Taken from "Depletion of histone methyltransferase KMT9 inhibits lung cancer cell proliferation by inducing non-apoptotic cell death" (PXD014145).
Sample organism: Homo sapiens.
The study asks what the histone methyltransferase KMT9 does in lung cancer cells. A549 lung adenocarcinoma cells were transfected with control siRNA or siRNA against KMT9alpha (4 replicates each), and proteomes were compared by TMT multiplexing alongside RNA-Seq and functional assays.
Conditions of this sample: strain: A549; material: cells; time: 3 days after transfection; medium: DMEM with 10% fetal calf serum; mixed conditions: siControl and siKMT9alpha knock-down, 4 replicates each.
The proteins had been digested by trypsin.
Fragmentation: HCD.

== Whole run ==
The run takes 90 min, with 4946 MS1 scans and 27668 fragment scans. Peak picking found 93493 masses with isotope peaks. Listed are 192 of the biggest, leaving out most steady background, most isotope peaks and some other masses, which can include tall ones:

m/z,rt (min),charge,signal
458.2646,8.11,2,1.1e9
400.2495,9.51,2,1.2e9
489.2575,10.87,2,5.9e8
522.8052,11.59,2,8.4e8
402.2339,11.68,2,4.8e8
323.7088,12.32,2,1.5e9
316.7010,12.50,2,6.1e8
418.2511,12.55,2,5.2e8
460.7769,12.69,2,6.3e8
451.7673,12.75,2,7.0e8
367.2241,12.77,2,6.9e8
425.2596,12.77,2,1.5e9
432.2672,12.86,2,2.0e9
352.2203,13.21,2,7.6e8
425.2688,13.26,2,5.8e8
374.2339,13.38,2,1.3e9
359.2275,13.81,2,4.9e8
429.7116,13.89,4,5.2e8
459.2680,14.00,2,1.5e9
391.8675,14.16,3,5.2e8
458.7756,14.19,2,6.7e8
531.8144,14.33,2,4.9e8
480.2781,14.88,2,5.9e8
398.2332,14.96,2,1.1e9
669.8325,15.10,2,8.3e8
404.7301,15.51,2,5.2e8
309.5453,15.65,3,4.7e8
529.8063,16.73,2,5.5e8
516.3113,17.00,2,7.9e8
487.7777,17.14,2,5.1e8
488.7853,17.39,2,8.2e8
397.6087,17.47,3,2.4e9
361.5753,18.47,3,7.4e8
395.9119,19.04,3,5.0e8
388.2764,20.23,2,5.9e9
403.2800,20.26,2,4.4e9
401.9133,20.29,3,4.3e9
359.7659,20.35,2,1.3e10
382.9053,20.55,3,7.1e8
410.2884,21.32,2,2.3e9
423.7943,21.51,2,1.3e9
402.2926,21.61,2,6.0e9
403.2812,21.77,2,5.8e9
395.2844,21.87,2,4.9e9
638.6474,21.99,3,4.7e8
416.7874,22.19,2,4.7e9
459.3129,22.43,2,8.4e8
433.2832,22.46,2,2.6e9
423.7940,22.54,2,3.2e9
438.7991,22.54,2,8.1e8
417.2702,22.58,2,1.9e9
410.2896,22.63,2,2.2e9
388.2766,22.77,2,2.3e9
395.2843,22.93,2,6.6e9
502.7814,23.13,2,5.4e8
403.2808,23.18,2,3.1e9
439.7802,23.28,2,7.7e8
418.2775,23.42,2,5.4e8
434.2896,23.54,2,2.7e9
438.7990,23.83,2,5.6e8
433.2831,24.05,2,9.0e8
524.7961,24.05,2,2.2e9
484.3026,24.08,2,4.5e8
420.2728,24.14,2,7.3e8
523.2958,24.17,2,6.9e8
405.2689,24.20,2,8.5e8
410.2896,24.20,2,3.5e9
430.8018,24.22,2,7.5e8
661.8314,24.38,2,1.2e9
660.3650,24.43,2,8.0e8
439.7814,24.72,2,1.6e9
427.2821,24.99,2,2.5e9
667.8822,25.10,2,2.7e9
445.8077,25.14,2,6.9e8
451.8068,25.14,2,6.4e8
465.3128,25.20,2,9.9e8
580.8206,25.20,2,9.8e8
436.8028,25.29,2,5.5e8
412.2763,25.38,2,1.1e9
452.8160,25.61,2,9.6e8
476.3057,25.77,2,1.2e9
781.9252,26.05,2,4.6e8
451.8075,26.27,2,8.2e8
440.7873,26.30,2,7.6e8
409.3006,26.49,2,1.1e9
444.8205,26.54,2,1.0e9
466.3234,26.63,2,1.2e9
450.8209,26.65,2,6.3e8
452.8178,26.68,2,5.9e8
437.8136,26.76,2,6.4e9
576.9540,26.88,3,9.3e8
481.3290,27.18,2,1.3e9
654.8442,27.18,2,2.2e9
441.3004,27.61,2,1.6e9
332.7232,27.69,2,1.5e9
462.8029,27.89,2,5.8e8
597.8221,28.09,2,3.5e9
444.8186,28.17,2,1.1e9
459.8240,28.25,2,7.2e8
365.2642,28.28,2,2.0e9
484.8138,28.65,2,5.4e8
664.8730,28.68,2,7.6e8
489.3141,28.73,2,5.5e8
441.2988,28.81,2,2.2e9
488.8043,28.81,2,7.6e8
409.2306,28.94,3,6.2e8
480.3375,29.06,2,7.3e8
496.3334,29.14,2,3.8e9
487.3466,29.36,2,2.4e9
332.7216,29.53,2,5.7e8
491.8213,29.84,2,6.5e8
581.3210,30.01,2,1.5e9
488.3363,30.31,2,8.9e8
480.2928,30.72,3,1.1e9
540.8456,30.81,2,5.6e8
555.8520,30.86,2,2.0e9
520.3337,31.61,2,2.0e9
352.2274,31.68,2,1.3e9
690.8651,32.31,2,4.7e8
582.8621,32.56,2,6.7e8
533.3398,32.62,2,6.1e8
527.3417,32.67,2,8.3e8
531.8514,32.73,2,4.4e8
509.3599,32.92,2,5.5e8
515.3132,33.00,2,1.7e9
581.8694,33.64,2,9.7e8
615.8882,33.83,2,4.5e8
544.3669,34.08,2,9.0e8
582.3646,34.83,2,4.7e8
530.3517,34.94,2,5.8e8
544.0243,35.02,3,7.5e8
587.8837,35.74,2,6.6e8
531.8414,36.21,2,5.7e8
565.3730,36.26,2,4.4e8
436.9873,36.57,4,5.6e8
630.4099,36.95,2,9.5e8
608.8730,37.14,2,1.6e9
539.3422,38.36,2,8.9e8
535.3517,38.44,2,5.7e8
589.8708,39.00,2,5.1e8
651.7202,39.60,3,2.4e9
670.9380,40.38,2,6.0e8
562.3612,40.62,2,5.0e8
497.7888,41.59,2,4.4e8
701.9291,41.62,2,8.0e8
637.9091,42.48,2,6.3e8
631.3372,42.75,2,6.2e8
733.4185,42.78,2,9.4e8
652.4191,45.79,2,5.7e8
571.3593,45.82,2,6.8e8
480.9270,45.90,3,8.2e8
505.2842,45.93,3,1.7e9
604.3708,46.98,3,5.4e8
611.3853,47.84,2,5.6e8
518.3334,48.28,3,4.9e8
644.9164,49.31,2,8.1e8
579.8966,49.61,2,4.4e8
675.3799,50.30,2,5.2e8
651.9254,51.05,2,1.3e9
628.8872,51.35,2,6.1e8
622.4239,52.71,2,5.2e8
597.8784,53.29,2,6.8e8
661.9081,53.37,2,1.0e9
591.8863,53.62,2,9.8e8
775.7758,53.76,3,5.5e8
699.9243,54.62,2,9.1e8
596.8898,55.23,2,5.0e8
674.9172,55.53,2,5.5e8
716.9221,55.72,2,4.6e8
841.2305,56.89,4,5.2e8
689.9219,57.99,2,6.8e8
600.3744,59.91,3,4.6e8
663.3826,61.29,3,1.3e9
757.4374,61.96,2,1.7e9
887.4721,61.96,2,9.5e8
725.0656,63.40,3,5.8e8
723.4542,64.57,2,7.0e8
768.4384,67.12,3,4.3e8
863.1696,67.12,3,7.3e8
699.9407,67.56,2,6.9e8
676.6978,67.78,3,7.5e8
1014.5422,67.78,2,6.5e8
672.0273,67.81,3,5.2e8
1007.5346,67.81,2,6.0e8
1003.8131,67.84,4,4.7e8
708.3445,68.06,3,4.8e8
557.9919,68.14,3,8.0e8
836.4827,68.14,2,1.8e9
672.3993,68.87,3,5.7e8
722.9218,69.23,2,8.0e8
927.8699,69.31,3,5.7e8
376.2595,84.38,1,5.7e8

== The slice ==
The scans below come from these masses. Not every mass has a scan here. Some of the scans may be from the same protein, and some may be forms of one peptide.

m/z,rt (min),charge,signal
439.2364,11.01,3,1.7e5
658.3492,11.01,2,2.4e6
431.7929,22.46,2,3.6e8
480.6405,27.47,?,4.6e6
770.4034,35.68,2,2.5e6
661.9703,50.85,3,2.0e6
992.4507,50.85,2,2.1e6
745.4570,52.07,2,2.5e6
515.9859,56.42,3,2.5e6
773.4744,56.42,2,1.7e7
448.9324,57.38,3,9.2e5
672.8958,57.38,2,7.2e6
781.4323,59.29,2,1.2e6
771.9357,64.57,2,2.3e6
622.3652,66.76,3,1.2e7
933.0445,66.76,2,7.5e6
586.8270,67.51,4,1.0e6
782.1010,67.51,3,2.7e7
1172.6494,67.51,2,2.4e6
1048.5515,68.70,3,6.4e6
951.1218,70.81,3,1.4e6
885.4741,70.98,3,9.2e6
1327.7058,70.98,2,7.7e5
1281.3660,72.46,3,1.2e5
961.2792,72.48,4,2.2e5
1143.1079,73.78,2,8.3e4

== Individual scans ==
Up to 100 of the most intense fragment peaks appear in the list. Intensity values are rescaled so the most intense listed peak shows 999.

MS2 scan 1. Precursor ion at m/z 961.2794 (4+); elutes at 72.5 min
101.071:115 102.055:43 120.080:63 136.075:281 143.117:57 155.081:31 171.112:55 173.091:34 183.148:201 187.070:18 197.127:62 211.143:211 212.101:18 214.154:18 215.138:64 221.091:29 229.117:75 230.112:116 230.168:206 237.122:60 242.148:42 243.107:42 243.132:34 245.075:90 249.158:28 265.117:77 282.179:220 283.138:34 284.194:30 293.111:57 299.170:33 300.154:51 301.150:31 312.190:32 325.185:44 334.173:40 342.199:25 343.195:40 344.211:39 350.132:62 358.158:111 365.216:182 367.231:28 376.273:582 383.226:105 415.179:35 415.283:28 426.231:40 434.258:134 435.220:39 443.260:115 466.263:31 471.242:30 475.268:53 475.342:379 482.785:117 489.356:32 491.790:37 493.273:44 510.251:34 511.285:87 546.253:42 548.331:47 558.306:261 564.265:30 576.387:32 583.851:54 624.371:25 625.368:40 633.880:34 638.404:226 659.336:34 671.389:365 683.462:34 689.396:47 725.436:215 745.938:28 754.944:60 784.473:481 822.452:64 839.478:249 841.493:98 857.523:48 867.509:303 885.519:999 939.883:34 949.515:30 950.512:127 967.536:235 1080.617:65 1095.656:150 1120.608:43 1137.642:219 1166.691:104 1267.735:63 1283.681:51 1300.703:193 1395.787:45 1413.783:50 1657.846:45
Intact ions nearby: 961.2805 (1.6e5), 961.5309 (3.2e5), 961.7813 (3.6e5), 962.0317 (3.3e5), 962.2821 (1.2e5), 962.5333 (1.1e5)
Candidate: [TMT6plex]-NVDLLTPLATQLTYEGLIDEIYGIQNSYVK[TMT6plex] (0.99)
Peak labels: 101.071 imm Q, 102.055 imm E, 136.075 imm Y, 143.117 int GL-CO, 155.081 int AT-H2O, 171.112 int GL, 173.091 int AT, 183.148 int PL-CO, 187.070 int EG, 197.127 int LT-H2O, 211.143 int PL, 212.101 int TQ-H2O, 214.154 int QL-CO, 215.138 int LT, 221.091 int YG, 229.117 int DL, 230.112 int TQ, 230.168 cleaved tag, 237.122 int TY-CO, 242.148 int QL, 243.107 int QN, 243.132 int EI, 245.075 int DE, 265.117 int TY, 282.179 int PLA, 283.138 int ATQ-H2O, 284.194 int GLI, 293.111 int YE, 299.170 int GIQ, 300.154 int EGL, 301.150 int ATQ, 312.190 int LTP, 325.185 int TQL-H2O, 334.173 int IYG, 342.199 int DLL, 343.195 int TQL, 344.211 b1, 350.132 int YEG, 358.158 int IDE, 376.273 y1, 383.226 int TPLA, 415.283 a2, 471.242 int LIDE, 475.268 y6-H2O++, 475.342 y2, 511.285 int PLATQ, 558.306 b3, 624.371 int PLATQL, 638.404 y3, 671.389 b4, 725.436 y4, 784.473 b5, 822.452 y5-NH3, 839.478 y5, 857.523 a6, 867.509 b6-H2O, 885.519 b6, 950.512 y6-NH3, 967.536 y6, 1080.617 y7, 1095.656 b8, 1120.608 y8-NH3, 1137.642 y8, 1166.691 b9, 1267.735 b10, 1283.681 y9-NH3, 1300.703 y9, 1395.787 b11, 1413.783 y10, 1657.846 y12

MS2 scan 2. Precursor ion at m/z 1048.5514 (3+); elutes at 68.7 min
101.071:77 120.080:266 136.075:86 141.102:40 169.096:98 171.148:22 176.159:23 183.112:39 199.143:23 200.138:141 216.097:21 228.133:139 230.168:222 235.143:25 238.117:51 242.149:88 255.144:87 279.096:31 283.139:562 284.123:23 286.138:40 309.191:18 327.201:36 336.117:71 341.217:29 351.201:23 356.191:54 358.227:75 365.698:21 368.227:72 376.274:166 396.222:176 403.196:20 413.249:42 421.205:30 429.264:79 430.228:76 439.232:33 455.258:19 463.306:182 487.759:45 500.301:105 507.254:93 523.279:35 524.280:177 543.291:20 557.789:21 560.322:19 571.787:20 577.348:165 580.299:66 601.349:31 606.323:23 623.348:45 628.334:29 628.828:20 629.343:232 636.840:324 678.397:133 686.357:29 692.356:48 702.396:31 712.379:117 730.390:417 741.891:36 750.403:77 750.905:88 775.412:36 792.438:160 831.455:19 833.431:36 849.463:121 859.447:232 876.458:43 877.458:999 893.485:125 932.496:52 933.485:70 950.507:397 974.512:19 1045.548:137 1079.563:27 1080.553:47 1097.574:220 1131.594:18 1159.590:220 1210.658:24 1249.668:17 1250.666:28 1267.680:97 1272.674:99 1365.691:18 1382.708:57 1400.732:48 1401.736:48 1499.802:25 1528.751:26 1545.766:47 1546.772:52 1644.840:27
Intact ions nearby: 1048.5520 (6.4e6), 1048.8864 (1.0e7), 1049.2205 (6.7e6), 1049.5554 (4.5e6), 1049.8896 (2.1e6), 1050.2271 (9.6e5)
Candidate: [TMT6plex]-QAAETFPANIQVVYDGLFGTNTNSK[TMT6plex] (0.99)
Peak labels: 101.071 imm Q, 120.080 imm F, 136.075 imm Y, 141.102 int PA-CO, 169.096 int PA, 171.148 int VV-CO, 199.143 int VV, 200.138 int NI-CO, 216.097 int TN, 228.133 int NI, 230.168 cleaved tag, 242.149 int IQ, 279.096 int YD, 283.139 int PAN, 286.138 int DGL, 327.201 int QVV, 336.117 int YDG, 341.217 int IQV, 356.191 int NIQ, 358.227 b1, 376.274 y1, 396.222 int PANI, 429.264 b2, 455.258 int NIQV, 463.306 y2, 500.301 b3, 524.280 int PANIQ, 560.322 y3-NH3, 577.348 y3, 601.349 a4, 623.348 int PANIQV, 629.343 b4, 678.397 y4, 702.396 a5, 712.379 b5-H2O, 730.390 b5, 775.412 y5-NH3, 792.438 y5, 849.463 a6, 859.447 b6-H2O, 876.458 y6-NH3, 877.458 b6, 893.485 y6, 932.496 y7-H2O, 933.485 y7-NH3, 950.507 y7, 974.512 b7, 1045.548 b8, 1079.563 y8-H2O, 1080.553 y8-NH3, 1097.574 y8, 1131.594 a9, 1159.590 b9, 1210.658 y9, 1249.668 y10-H2O, 1267.680 y10, 1272.674 b10, 1365.691 y11-NH3, 1382.708 y11, 1400.732 b11, 1401.736 b11 iso1, 1499.802 b12, 1528.751 y12-NH3, 1545.766 y12, 1546.772 y12 iso1, 1644.840 y13

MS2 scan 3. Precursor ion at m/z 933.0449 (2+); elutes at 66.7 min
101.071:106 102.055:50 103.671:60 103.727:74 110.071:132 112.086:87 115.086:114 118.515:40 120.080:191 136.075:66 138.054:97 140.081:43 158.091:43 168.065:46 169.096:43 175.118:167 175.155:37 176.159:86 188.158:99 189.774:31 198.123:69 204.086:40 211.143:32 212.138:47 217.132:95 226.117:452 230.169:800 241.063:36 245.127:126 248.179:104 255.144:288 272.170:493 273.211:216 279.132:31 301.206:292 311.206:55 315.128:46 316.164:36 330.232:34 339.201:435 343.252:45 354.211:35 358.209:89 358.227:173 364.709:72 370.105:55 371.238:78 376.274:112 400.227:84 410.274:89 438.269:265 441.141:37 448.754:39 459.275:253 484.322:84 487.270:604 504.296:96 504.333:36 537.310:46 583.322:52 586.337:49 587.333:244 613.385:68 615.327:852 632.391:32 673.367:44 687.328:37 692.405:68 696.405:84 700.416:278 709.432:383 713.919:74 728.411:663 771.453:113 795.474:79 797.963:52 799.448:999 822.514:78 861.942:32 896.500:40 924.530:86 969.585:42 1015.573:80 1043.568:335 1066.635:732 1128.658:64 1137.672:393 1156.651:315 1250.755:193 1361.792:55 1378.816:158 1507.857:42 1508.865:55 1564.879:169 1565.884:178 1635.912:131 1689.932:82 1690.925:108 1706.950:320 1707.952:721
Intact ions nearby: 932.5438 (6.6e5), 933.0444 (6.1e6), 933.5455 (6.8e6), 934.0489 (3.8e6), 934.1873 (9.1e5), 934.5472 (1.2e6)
Candidate: [TMT6plex]-AGEQLAPFLPQLVPR (0.99)
Peak labels: 101.071 imm Q, 102.055 imm E, 112.086 imm R-NH3, 120.080 imm F, 158.091 y1-NH3, 169.096 int AP, 175.118 y1, 198.123 int PQ-CO, 211.143 int LP, 217.132 int PF-CO, 226.117 int PQ, 230.169 cleaved tag, 245.127 int PF, 255.144 y2-NH3, 272.170 y2, 273.211 a1, 301.206 b1, 315.128 int GEQ, 316.164 int APF, 330.232 a2, 339.201 int LPQ, 354.211 y3-NH3, 358.209 int PFL, 358.227 b2, 371.238 y3, 438.269 int PQLV, 459.275 a3, 484.322 y4, 487.270 b3, 583.322 int PFLPQ, 587.333 a4, 615.327 b4, 692.405 y6-NH3, 696.405 int PFLPQL, 700.416 a5, 709.432 y6, 728.411 b5, 771.453 a6, 799.448 b6, 822.514 y7, 896.500 b7, 924.530 parent-NH3++, 969.585 y8, 1015.573 a8, 1043.568 b8, 1066.635 y9, 1128.658 a9, 1137.672 y10, 1156.651 b9, 1250.755 y11, 1361.792 y12-NH3, 1378.816 y12, 1507.857 y13, 1508.865 y13 iso1, 1564.879 y14, 1565.884 y14 iso1

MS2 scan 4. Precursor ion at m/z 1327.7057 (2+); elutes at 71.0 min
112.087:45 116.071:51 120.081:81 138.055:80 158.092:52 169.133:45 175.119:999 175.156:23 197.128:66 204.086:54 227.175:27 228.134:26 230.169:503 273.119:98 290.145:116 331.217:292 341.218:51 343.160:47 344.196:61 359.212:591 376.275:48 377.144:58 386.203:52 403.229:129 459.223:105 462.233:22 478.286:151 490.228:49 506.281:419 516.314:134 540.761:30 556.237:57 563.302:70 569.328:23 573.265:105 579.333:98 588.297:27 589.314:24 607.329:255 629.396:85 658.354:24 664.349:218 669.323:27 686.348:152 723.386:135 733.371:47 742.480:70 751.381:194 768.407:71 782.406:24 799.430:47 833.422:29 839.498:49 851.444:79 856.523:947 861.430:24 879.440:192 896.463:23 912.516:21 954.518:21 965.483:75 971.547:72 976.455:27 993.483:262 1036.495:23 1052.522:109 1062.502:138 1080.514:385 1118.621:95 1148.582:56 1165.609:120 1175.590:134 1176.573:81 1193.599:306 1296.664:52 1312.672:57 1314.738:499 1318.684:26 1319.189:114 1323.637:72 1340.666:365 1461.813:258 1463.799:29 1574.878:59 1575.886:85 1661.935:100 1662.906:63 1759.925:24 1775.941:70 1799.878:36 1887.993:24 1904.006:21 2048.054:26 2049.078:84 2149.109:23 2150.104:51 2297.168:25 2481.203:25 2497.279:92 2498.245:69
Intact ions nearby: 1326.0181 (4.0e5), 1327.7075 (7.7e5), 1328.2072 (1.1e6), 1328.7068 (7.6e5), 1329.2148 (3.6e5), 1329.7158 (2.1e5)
Candidate: [TMT6plex]-EFTGSQNSIFPVFDNLLLLDR (0.99)
Peak labels: 112.087 imm R-NH3, 120.081 imm F, 158.092 y1-NH3, 169.133 int PV-CO, 175.119 y1, 197.128 int PV, 227.175 int LL, 228.134 int NL, 230.169 cleaved tag, 273.119 y2-NH3, 290.145 y2, 331.217 a1, 341.218 int NLL, 343.160 int DNL, 344.196 int FPV, 359.212 b1, 377.144 int FDN, 386.203 y3-NH3, 403.229 y3, 459.223 int PVFD, 462.233 int NSIF, 478.286 a2, 490.228 int FDNL, 506.281 b2, 516.314 y4, 573.265 int PVFDN, 579.333 a3, 589.314 b3-H2O, 607.329 b3, 629.396 y5, 664.349 b4, 686.348 int PVFDNL, 723.386 a5, 733.371 b5-H2O, 742.480 y6, 751.381 b5, 839.498 y7-NH3, 851.444 a6, 856.523 y7, 861.430 b6-H2O, 879.440 b6, 954.518 y8-NH3, 965.483 a7, 971.547 y8, 976.455 b7-NH3, 993.483 b7, 1052.522 a8, 1062.502 b8-H2O, 1080.514 b8, 1118.621 y9, 1165.609 a9, 1175.590 b9-H2O, 1176.573 b9-NH3, 1193.599 b9, 1312.672 a10, 1314.738 y11, 1319.189 parent-NH3++, 1323.637 b10-NH3, 1340.666 b10, 1461.813 y12, 1574.878 y13, 1575.886 y13 iso1, 1661.935 y14, 2149.109 y19, 2150.104 y19 iso1

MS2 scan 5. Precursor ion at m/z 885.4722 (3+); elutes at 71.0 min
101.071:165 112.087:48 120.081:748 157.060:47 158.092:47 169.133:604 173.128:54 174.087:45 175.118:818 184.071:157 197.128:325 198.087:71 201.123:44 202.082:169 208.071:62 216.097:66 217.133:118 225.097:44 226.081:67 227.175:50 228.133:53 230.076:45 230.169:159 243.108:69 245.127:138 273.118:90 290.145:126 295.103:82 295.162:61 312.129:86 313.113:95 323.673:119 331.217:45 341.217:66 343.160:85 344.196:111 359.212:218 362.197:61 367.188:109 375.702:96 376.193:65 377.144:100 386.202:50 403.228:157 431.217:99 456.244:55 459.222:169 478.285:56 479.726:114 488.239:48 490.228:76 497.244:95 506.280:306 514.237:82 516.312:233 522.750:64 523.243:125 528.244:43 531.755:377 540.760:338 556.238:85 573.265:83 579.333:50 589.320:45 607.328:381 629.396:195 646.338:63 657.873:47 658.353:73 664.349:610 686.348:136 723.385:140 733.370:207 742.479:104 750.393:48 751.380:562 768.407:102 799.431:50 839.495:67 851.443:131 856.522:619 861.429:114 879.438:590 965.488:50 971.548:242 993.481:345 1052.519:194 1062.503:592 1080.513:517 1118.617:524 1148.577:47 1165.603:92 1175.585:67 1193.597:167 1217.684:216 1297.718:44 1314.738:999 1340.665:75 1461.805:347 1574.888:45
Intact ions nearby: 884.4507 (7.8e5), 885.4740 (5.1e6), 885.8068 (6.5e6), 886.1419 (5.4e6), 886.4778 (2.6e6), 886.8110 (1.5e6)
Same neutral mass as scan 4, at another charge and at about the same time. The peaks in common include scan 4's y5, y6, y7, y8, y9, y11, y12 and y13.
Candidate: [TMT6plex]-EFTGSQNSIFPVFDNLLLLDR (0.99)
Peak labels: 101.071 imm Q, 112.087 imm R-NH3, 120.081 imm F, 158.092 y1-NH3, 169.133 int PV-CO, 173.128 int SI-CO, 174.087 int NS-CO, 175.118 y1, 184.071 int NS-H2O, 197.128 int PV, 198.087 int SQ-H2O, 201.123 int SI, 202.082 int NS, 216.097 int SQ, 217.133 int FP-CO, 227.175 int LL, 228.133 int NL, 230.076 int DN, 230.169 cleaved tag, 243.108 int QN, 245.127 int FP, 273.118 y2-NH3, 290.145 y2, 331.217 a1, 341.217 int NLL, 343.160 int DNL, 344.196 int FPV, 359.212 b1, 377.144 int FDN, 386.202 y3-NH3, 403.228 y3, 456.244 int DNLL, 459.222 int PVFD, 478.285 a2, 490.228 int FDNL, 506.280 b2, 516.312 y4, 573.265 int PVFDN, 579.333 a3, 589.320 b3-H2O, 607.328 b3, 629.396 y5, 646.338 b4-H2O, 657.873 y11++, 664.349 b4, 686.348 int PVFDNL, 723.385 a5, 733.370 b5-H2O, 742.479 y6, 751.380 b5, 839.495 y7-NH3, 851.443 a6, 856.522 y7, 861.429 b6-H2O, 879.438 b6, 965.488 a7, 971.548 y8, 993.481 b7, 1052.519 a8, 1062.503 b8-H2O, 1080.513 b8, 1118.617 y9, 1165.603 a9, 1175.585 b9-H2O, 1193.597 b9, 1217.684 y10, 1297.718 y11-NH3, 1314.738 y11, 1340.665 b10, 1461.805 y12, 1574.888 y13

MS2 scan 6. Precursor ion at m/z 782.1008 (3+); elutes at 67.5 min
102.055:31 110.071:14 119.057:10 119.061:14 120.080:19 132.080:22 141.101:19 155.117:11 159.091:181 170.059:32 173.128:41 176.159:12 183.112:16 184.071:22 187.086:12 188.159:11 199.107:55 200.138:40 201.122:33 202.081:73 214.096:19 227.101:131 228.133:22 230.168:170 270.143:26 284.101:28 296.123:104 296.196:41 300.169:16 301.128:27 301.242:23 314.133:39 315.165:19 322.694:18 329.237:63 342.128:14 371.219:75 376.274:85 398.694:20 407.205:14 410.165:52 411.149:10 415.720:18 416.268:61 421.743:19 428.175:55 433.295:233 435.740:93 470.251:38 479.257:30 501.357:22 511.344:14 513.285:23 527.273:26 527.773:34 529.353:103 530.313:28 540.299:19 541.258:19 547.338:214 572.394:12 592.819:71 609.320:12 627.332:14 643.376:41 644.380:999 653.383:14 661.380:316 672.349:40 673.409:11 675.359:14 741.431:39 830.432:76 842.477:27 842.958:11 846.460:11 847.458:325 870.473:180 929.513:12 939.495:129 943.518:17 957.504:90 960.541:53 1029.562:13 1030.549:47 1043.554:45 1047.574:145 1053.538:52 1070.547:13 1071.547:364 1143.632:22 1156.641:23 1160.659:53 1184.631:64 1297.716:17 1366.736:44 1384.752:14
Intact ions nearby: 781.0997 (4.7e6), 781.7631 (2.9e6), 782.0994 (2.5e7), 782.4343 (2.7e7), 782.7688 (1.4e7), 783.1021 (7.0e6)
Candidate: [TMT6plex]-VSIDPESNIISIWNNGK[TMT6plex] (0.99)
Peak labels: 102.055 imm E, 159.091 imm W, 173.128 int SI-CO, 183.112 int SI-H2O, 184.071 int SN-H2O, 199.107 int PE-CO, 200.138 int NI-CO, 201.122 int SI, 202.081 int SN, 227.101 int PE, 228.133 int NI, 230.168 cleaved tag, 296.123 int PES-H2O, 300.169 int IW, 301.128 int WN, 301.242 a1, 314.133 int PES, 315.165 int SNI, 329.237 b1, 342.128 int DPE, 376.274 y1, 415.720 y5-NH3++, 416.268 b2, 428.175 int PESN, 433.295 y2, 501.357 a3, 511.344 b3-H2O, 529.353 b3, 530.313 y3-NH3, 541.258 int PESNI, 547.338 y3, 644.380 b4, 661.380 y4, 741.431 b5, 830.432 y5-NH3, 842.477 a6, 847.458 y5, 870.473 b6, 929.513 a7, 939.495 b7-H2O, 943.518 y6-NH3, 957.504 b7, 960.541 y6, 1029.562 y7-H2O, 1030.549 y7-NH3, 1043.554 a8, 1047.574 y7, 1053.538 b8-H2O, 1071.547 b8, 1143.632 y8-NH3, 1156.641 a9, 1160.659 y8, 1184.631 b9, 1297.716 b10, 1366.736 b11-H2O, 1384.752 b11

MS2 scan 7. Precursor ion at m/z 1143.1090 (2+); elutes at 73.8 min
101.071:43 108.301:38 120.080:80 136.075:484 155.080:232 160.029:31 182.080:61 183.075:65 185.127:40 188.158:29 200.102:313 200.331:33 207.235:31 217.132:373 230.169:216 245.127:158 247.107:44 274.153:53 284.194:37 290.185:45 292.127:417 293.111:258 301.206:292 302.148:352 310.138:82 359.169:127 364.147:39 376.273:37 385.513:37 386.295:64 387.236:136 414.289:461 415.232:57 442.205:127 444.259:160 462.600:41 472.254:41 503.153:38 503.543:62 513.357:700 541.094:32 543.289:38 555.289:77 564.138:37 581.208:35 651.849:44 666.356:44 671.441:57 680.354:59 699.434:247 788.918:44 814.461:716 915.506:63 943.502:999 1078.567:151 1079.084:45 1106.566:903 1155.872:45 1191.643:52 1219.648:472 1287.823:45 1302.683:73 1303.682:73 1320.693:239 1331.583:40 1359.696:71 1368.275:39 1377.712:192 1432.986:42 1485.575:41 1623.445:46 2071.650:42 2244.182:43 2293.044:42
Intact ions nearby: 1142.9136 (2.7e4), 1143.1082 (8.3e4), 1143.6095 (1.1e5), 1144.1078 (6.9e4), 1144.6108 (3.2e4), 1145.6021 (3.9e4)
Candidate: [TMT6plex]-AIVWDEYLTGPFGLIAQY (0.99)
Peak labels: 101.071 imm Q, 120.080 imm F, 136.075 imm Y, 155.080 int GP, 182.080 y1, 185.127 int IA, 200.102 int AQ, 217.132 int PF-CO, 230.169 cleaved tag, 245.127 int PF, 284.194 int GLI, 292.127 y2-H2O, 293.111 y2-NH3, 301.206 b1, 302.148 int GPF, 310.138 y2, 359.169 int GPFG, 364.147 y3-NH3, 386.295 a2, 414.289 b2, 415.232 int PFGL, 513.357 b3, 671.441 a4, 699.434 b4, 814.461 b5, 915.506 a6, 943.502 b6, 1078.567 a7, 1106.566 b7, 1219.648 b8, 1302.683 b9-H2O, 1303.682 b9-H2O iso1, 1320.693 b9, 1359.696 b10-H2O, 1377.712 b10

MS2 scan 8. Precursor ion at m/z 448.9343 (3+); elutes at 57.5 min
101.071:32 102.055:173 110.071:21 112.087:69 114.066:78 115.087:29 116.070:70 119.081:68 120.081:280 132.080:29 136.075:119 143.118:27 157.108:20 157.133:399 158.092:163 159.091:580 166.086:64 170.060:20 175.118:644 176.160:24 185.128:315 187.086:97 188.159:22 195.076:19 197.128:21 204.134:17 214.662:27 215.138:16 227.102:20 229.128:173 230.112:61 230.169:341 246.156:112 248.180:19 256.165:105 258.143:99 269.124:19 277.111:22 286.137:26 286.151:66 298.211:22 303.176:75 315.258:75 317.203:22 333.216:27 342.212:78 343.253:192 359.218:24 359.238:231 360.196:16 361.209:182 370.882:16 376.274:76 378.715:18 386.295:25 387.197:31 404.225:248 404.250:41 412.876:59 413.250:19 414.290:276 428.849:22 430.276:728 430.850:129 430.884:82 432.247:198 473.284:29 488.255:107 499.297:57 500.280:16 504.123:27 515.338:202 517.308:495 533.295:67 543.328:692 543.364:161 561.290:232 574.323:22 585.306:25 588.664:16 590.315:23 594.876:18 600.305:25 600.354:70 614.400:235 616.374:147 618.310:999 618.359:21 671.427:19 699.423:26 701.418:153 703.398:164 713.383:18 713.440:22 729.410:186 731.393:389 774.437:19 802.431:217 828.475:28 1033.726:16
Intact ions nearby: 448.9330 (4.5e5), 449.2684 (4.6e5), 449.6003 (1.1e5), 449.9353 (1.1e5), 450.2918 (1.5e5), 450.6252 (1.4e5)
Candidate: [TMT6plex]-MAEGLALALAR (0.99)
Peak labels: 102.055 imm E, 112.087 imm R-NH3, 157.108 y1-H2O, 158.092 y1-NH3, 175.118 y1, 229.128 y2-NH3, 230.169 cleaved tag, 246.156 y2, 256.165 int ALA, 298.211 int LAL, 333.216 a1, 342.212 y3-NH3, 359.238 y3, 361.209 b1, 404.250 a2, 413.250 y4-NH3, 430.276 y4, 432.247 b2, 533.295 a3, 543.364 y5, 561.290 b3, 590.315 a4, 600.305 b4-H2O, 614.400 y6, 618.310 b4, 703.398 a5, 713.383 b5-H2O, 731.393 b5, 774.437 a6, 802.431 b6

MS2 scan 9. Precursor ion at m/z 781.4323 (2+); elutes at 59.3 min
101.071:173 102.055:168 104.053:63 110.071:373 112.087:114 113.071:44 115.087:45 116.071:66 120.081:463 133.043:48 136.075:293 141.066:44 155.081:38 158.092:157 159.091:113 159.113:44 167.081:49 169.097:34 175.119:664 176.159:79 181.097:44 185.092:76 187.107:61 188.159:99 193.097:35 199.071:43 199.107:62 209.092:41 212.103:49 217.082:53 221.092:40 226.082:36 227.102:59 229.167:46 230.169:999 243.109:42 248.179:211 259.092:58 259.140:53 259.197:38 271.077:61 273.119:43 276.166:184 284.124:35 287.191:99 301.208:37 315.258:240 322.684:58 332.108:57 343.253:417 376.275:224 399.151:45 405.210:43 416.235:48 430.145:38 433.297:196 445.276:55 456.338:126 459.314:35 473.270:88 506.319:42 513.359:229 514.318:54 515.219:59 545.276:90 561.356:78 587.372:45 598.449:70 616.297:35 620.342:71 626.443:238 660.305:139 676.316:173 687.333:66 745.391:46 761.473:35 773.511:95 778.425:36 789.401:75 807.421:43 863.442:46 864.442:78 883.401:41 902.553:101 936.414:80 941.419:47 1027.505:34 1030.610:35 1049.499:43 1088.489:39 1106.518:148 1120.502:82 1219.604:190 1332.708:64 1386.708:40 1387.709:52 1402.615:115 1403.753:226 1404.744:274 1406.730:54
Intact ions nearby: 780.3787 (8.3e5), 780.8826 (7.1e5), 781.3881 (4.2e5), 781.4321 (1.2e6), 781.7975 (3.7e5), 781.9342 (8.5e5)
Candidate: [TMT6plex]-LLGIFEQNQDR (0.99)
Peak labels: 101.071 imm Q, 102.055 imm E, 112.087 imm R-NH3, 120.081 imm F, 158.092 y1-NH3, 175.119 y1, 230.169 cleaved tag, 273.119 y2-NH3, 315.258 a1, 343.253 b1, 456.338 b2, 513.359 b3, 515.219 y4-NH3, 598.449 a4, 626.443 b4, 660.305 y5, 773.511 b5, 902.553 b6, 936.414 y7, 1030.610 b7, 1049.499 y8, 1106.518 y9, 1219.604 y10

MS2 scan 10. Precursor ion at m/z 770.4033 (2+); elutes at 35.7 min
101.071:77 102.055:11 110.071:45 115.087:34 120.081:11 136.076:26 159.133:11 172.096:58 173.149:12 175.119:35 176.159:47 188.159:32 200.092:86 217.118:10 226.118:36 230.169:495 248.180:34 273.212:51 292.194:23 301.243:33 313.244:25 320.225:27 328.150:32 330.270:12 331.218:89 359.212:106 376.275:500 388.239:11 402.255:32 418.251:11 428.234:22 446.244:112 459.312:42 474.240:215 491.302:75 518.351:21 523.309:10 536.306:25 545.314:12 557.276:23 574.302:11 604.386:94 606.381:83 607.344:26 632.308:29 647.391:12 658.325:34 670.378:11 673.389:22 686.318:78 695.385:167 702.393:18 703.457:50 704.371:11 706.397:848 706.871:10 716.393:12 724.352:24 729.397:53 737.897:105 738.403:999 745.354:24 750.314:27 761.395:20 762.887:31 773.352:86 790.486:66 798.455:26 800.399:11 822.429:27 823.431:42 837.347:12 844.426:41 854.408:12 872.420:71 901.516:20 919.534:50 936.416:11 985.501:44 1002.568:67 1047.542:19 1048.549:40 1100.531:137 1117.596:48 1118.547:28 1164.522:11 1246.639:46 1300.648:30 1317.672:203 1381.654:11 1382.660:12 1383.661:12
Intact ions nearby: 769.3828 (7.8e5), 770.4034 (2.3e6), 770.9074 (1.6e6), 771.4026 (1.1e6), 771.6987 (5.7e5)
Candidate: [TMT6plex]-EDM[Oxidation]ESVLDK[TMT6plex] (0.99)
Peak labels: 102.055 imm E, 230.169 cleaved tag, 331.218 a1, 359.212 b1, 376.275 y1, 446.244 a2, 474.240 b2, 491.302 y2, 557.276 b3-CH4SO, 604.386 y3, 686.318 b4-CH4SO, 703.457 y4, 738.403 parent-CH4SO++, 750.314 b4, 761.395 parent-H2O++, 773.352 b5-CH4SO, 790.486 y5, 837.347 b5, 872.420 b6-CH4SO, 901.516 y6-H2O, 919.534 y6, 936.416 b6, 985.501 b7-CH4SO, 1002.568 y7-CH4SO, 1048.549 y7-H2O, 1100.531 b8-CH4SO, 1117.596 y8-CH4SO, 1164.522 b8

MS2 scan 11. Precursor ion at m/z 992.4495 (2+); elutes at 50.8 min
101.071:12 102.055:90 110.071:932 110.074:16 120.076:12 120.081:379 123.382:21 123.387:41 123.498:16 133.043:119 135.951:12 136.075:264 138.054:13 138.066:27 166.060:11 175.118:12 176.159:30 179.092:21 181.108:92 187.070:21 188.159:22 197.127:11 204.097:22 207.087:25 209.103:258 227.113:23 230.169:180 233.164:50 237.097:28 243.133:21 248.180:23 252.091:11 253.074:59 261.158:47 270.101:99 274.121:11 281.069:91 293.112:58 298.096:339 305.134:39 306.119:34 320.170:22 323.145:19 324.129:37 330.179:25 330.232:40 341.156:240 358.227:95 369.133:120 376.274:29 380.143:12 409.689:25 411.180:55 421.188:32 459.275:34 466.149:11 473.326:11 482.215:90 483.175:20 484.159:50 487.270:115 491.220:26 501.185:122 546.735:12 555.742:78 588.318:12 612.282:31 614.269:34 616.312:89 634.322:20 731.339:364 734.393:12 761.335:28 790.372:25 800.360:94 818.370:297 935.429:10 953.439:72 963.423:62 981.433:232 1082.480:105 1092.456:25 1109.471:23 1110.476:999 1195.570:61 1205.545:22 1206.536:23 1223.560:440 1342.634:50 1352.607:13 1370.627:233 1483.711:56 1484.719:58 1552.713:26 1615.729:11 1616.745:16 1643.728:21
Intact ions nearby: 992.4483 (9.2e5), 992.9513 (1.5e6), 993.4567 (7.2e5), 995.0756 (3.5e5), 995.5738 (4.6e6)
Candidate: [TMT6plex]-QEEDSYEIFIC[Carbamidomethyl]HAN (0.99)
Peak labels: 101.071 imm Q, 102.055 imm E, 110.071 imm H, 120.081 imm F, 133.043 imm C(cam), 136.075 imm Y, 181.108 int HA-CO, 187.070 y2-NH3, 204.097 y2, 209.103 int HA, 230.169 cleaved tag, 233.164 int IF-CO, 243.133 int EI, 261.158 int IF, 270.101 int C[Carbamidomethyl]H-CO, 274.121 int IC[Carbamidomethyl], 293.112 int YE, 298.096 int C[Carbamidomethyl]H, 323.145 y3-H2O, 324.129 y3-NH3, 330.232 a1, 341.156 y3, 358.227 b1, 369.133 int C[Carbamidomethyl]HA, 380.143 int SYE, 411.180 int IC[Carbamidomethyl]H, 421.188 int FIC[Carbamidomethyl], 459.275 a2, 482.215 int IC[Carbamidomethyl]HA, 483.175 y4-H2O, 484.159 y4-NH3, 487.270 b2, 501.185 y4, 588.318 a3, 614.269 y5, 616.312 b3, 731.339 b4, 761.335 y6, 790.372 a5, 800.360 b5-H2O, 818.370 b5, 953.439 a6, 963.423 b6-H2O, 981.433 b6, 1082.480 a7, 1092.456 b7-H2O, 1110.476 b7, 1195.570 a8, 1205.545 b8-H2O, 1206.536 b8-NH3, 1223.560 b8, 1342.634 a9, 1352.607 b9-H2O, 1370.627 b9, 1483.711 b10, 1484.719 b10 iso1, 1643.728 b11

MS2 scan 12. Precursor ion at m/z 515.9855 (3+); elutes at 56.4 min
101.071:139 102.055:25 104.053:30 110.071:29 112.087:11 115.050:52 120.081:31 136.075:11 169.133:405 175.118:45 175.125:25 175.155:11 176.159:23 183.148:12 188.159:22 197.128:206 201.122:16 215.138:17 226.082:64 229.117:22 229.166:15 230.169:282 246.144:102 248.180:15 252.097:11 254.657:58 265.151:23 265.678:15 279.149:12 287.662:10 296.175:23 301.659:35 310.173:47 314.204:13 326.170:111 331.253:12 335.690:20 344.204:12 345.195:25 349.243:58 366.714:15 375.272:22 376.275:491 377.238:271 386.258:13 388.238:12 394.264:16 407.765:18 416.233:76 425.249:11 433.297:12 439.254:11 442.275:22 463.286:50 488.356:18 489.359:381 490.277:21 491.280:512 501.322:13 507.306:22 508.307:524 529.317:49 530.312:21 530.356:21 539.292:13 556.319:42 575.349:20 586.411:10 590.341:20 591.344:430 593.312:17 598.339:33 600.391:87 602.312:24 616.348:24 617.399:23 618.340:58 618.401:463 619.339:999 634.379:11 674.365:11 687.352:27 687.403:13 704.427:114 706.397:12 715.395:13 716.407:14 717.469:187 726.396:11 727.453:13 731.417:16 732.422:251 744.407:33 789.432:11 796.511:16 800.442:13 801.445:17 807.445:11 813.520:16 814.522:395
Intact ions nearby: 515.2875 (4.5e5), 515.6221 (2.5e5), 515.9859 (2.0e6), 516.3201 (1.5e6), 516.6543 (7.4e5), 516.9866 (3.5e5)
Candidate: [TMT6plex]-FNQLPVELK[TMT6plex] (0.99)
Peak labels: 101.071 imm Q, 102.055 imm E, 120.081 imm F, 169.133 int PV-CO, 197.128 int PV, 201.122 int VE-CO, 229.117 int VE, 230.169 cleaved tag, 326.170 int PVE, 349.243 a1, 376.275 y1, 377.238 b1, 407.765 y5++, 439.254 int LPVE, 463.286 a2, 489.359 y2, 491.280 b2, 591.344 a3, 600.391 y3-H2O, 602.312 b3-NH3, 618.401 y3, 619.339 b3, 704.427 a4, 715.395 b4-NH3, 717.469 y4, 732.422 b4, 796.511 y5-H2O, 814.522 y5
Likely co-fragmented peptide: [TMT6plex]-DALSQLMNGPIR/3 at m/z 515.29, with 175.118 y1, 416.233 b2, 442.275 y4, 529.317 b3, 556.319 y5, 616.348 b4, 744.407 b5, 800.442 y7

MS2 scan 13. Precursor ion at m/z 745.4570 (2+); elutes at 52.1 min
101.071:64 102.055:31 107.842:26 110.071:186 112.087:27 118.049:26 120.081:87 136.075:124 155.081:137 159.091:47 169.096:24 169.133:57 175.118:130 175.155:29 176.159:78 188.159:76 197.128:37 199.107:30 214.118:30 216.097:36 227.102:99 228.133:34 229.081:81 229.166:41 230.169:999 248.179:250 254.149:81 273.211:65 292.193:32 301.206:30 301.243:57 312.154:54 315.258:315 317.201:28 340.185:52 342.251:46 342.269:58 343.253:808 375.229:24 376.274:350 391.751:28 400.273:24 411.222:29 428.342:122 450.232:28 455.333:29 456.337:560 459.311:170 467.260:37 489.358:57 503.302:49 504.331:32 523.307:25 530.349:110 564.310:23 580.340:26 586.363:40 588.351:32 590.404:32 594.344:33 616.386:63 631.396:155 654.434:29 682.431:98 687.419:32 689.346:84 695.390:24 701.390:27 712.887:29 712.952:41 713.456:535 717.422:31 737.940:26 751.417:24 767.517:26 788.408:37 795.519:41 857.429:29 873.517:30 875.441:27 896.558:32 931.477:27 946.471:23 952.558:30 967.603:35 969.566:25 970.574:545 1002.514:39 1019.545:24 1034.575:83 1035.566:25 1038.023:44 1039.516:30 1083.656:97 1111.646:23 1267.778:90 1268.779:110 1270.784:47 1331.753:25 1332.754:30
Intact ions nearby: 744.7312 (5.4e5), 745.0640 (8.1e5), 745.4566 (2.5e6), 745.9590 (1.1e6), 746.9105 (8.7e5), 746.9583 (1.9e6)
Candidate: [TMT6plex]-IIPEITAM[Oxidation]K[TMT6plex] (0.99)
Peak labels: 102.055 imm E, 230.169 cleaved tag, 315.258 a1, 340.185 int IPE, 343.253 b1, 376.274 y1, 428.342 a2, 456.337 b2, 459.311 y2-CH4SO, 523.307 y2, 530.349 y3-CH4SO, 594.344 y3, 631.396 y4-CH4SO, 654.434 a4, 682.431 b4, 695.390 y4, 713.456 parent-CH4SO++, 767.517 a5, 795.519 b5, 873.517 y6-CH4SO, 896.558 b6, 967.603 b7, 970.574 y7-CH4SO, 1034.575 y7, 1083.656 y8-CH4SO

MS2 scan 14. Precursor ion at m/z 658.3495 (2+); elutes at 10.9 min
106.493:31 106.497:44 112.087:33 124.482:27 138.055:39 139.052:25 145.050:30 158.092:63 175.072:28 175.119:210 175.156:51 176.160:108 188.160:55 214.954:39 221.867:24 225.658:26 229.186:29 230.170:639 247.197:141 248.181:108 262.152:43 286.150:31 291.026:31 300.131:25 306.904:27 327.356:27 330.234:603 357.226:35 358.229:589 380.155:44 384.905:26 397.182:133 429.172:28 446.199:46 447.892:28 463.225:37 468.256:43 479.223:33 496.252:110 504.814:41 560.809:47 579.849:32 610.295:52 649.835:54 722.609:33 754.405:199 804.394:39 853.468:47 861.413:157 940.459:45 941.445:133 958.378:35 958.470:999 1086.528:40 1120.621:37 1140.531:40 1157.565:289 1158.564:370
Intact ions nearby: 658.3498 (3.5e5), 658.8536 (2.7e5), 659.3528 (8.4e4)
Candidate: [TMT6plex]-QPGGGQVNSSR (0.99)
Peak labels: 112.087 imm R-NH3, 158.092 y1-NH3, 175.072 int SS, 175.119 y1, 230.170 cleaved tag, 262.152 y2, 300.131 int GGGQ, 330.234 a1, 358.229 b1, 397.182 int PGGGQ, 446.199 y4-NH3, 463.225 y4, 496.252 int PGGGQV, 649.835 parent-NH3++, 754.405 b6, 804.394 y8, 853.468 b7, 861.413 y9, 940.459 y10-H2O, 941.445 y10-NH3, 958.470 y10

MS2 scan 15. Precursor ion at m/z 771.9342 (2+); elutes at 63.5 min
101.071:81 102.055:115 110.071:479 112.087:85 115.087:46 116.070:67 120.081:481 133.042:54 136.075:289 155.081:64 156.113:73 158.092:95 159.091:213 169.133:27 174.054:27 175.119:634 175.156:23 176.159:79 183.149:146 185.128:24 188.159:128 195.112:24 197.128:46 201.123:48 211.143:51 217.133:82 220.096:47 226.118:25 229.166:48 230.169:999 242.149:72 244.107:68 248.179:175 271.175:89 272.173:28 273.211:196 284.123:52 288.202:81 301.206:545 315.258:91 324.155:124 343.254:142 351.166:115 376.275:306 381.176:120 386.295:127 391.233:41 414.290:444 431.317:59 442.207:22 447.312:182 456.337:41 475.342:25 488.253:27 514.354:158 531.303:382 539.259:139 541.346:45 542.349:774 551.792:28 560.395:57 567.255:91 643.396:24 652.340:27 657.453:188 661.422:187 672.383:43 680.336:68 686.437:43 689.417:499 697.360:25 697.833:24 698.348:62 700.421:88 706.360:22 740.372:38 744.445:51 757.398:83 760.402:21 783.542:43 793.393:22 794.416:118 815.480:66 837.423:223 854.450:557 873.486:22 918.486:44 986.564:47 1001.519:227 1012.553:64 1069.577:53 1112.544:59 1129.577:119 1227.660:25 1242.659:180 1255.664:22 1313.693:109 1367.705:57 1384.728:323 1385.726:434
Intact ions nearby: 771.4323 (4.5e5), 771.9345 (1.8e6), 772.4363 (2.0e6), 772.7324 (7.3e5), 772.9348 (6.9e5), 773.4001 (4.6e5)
Candidate: [TMT6plex]-ALQFPPEGWLR (0.99)
Peak labels: 101.071 imm Q, 102.055 imm E, 112.087 imm R-NH3, 120.081 imm F, 158.092 y1-NH3, 159.091 imm W, 175.119 y1, 195.112 int PP, 230.169 cleaved tag, 242.149 int LQ, 244.107 int GW, 271.175 y2-NH3, 273.211 a1, 284.123 int PEG, 288.202 y2, 301.206 b1, 324.155 int PPE, 381.176 int PPEG, 386.295 a2, 414.290 b2, 514.354 a3, 531.303 y4, 542.349 b3, 567.255 int PPEGW, 661.422 a4, 680.336 int PPEGWL, 689.417 b4, 740.372 y6-NH3, 757.398 y6, 837.423 y7-NH3, 854.450 y7, 1001.519 y8, 1069.577 b8, 1112.544 y9-NH3, 1129.577 y9, 1242.659 y10, 1255.664 b9

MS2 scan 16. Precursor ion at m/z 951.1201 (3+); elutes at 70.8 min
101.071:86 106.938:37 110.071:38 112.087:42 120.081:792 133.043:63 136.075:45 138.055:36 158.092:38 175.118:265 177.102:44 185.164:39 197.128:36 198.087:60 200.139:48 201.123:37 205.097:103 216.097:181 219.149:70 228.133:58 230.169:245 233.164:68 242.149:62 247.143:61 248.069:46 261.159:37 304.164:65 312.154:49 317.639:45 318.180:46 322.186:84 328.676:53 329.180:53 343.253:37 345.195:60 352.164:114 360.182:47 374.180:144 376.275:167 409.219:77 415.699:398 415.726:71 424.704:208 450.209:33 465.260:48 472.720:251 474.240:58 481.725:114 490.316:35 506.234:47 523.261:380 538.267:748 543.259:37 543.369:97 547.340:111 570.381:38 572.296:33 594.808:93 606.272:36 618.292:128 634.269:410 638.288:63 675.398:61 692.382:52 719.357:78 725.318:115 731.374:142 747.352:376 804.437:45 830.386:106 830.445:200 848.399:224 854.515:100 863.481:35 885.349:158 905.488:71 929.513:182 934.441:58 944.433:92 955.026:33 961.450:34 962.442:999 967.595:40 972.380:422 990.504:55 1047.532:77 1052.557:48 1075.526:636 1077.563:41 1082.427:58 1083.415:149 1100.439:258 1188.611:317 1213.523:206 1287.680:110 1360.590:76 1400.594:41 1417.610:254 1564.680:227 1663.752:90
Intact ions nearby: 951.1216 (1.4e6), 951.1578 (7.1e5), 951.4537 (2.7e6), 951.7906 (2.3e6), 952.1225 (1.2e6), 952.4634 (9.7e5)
Candidate: [TMT6plex]-DEC[Carbamidomethyl]ITNLLVFGFLQSC[Carbamidomethyl]SDNSFR (0.90)
Peak labels: 101.071 imm Q, 112.087 imm R-NH3, 120.081 imm F, 133.043 imm C(cam), 158.092 y1-NH3, 175.118 y1, 177.102 int FG-CO, 198.087 int TN-H2O, 200.139 int NL-CO, 205.097 int FG, 216.097 int TN, 219.149 int VF-CO, 228.133 int NL, 230.169 cleaved tag, 233.164 int FL-CO, 242.149 int LQ, 247.143 int VF, 248.069 int SC[Carbamidomethyl], 261.159 int FL, 304.164 int VFG, 318.180 int GFL, 322.186 y2, 329.180 int ITN, 345.195 b1, 352.164 int FGF, 409.219 y3, 474.240 b2, 506.234 y4-NH3, 523.261 y4, 606.272 a3, 634.269 b3, 638.288 y5, 719.357 a4, 725.318 y6, 747.352 b4, 830.386 b5-H2O, 848.399 b5, 885.349 y7, 934.441 a6, 944.433 b6-H2O, 962.442 b6, 972.380 y8, 1047.532 a7, 1075.526 b7, 1082.427 y9-H2O, 1083.415 y9-NH3, 1100.439 y9, 1188.611 b8, 1213.523 y10, 1287.680 b9, 1360.590 y11, 1400.594 y12-NH3, 1417.610 y12, 1564.680 y13, 1663.752 y14
Likely co-fragmented peptide: [TMT6plex]-SDADLVVFLSC[Carbamidomethyl]FSQFTEQGNK[TMT6plex]/3 at m/z 950.82, with 376.275 y1, 490.316 y2, 547.340 y3, 618.292 b4, 675.398 y4, 731.374 b5, 804.437 y5, 830.445 b6, 905.488 y6, 929.513 b7, 1052.557 y7

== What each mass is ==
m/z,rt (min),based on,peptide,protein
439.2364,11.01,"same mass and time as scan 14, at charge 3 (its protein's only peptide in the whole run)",[TMT6plex]-QPGGGQVNSSR,ZFP36L1 (rests on one peptide)
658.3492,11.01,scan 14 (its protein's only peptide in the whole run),[TMT6plex]-QPGGGQVNSSR,ZFP36L1 (rests on one peptide)
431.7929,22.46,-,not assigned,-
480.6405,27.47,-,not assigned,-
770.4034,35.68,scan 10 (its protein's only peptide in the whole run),[TMT6plex]-EDM[Oxidation]ESVLDK[TMT6plex],SRPRA (rests on one peptide)
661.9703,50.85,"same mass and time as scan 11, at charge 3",[TMT6plex]-QEEDSYEIFIC[Carbamidomethyl]HAN,PGAM5
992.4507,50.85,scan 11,[TMT6plex]-QEEDSYEIFIC[Carbamidomethyl]HAN,PGAM5
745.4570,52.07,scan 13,[TMT6plex]-IIPEITAM[Oxidation]K[TMT6plex],TOP2B
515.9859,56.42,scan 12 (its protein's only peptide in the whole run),[TMT6plex]-FNQLPVELK[TMT6plex],ABHD10 (rests on one peptide)
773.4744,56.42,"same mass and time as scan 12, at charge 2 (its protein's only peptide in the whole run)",[TMT6plex]-FNQLPVELK[TMT6plex],ABHD10 (rests on one peptide)
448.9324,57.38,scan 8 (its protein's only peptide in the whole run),[TMT6plex]-MAEGLALALAR,GOLGA1 (rests on one peptide)
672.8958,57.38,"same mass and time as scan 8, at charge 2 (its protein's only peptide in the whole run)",[TMT6plex]-MAEGLALALAR,GOLGA1 (rests on one peptide)
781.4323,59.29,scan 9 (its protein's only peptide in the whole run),[TMT6plex]-LLGIFEQNQDR,NUDT4B (or a close relative) (rests on one peptide)
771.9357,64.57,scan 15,[TMT6plex]-ALQFPPEGWLR,PGAM5
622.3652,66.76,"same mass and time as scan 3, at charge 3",[TMT6plex]-AGEQLAPFLPQLVPR,ECPAS
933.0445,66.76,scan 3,[TMT6plex]-AGEQLAPFLPQLVPR,ECPAS
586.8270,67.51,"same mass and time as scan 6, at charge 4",[TMT6plex]-VSIDPESNIISIWNNGK[TMT6plex],TOP2B
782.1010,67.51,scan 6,[TMT6plex]-VSIDPESNIISIWNNGK[TMT6plex],TOP2B
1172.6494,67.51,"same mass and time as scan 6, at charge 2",[TMT6plex]-VSIDPESNIISIWNNGK[TMT6plex],TOP2B
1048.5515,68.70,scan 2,[TMT6plex]-QAAETFPANIQVVYDGLFGTNTNSK[TMT6plex],ECPAS
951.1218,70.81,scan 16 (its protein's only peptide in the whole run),[TMT6plex]-DEC[Carbamidomethyl]ITNLLVFGFLQSC[Carbamidomethyl]SDNSFR,BID (rests on one peptide)
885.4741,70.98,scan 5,[TMT6plex]-EFTGSQNSIFPVFDNLLLLDR,VPS33A
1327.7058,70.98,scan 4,[TMT6plex]-EFTGSQNSIFPVFDNLLLLDR,VPS33A
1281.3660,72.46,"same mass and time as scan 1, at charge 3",[TMT6plex]-NVDLLTPLATQLTYEGLIDEIYGIQNSYVK[TMT6plex],VPS33A
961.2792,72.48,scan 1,[TMT6plex]-NVDLLTPLATQLTYEGLIDEIYGIQNSYVK[TMT6plex],VPS33A
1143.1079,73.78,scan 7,[TMT6plex]-AIVWDEYLTGPFGLIAQY,VPS33A

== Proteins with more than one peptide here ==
- Scans 1, 4, 5 and 7: 3 peptides of Vacuolar protein sorting-associated protein 33A (VPS33A, Q96AX1). These scans cover residues 35-52 and 212-262 of its 596 residues.
- Scans 2 and 3: 2 peptides of Proteasome adapter and scaffold protein ECM29 (ECPAS, Q5VYK3). These scans cover residues 346-370 and 1112-1126 of its 1845 residues.
- Scans 6 and 13: 2 peptides of DNA topoisomerase 2-beta (TOP2B, Q02880). These scans cover residues 128-144 and 1242-1250 of its 1626 residues.
- Scans 11 and 15: 2 peptides of Serine/threonine-protein phosphatase PGAM5, mitochondrial (PGAM5, Q96HS1). These scans cover residues 219-232 and 241-251 of its 289 residues.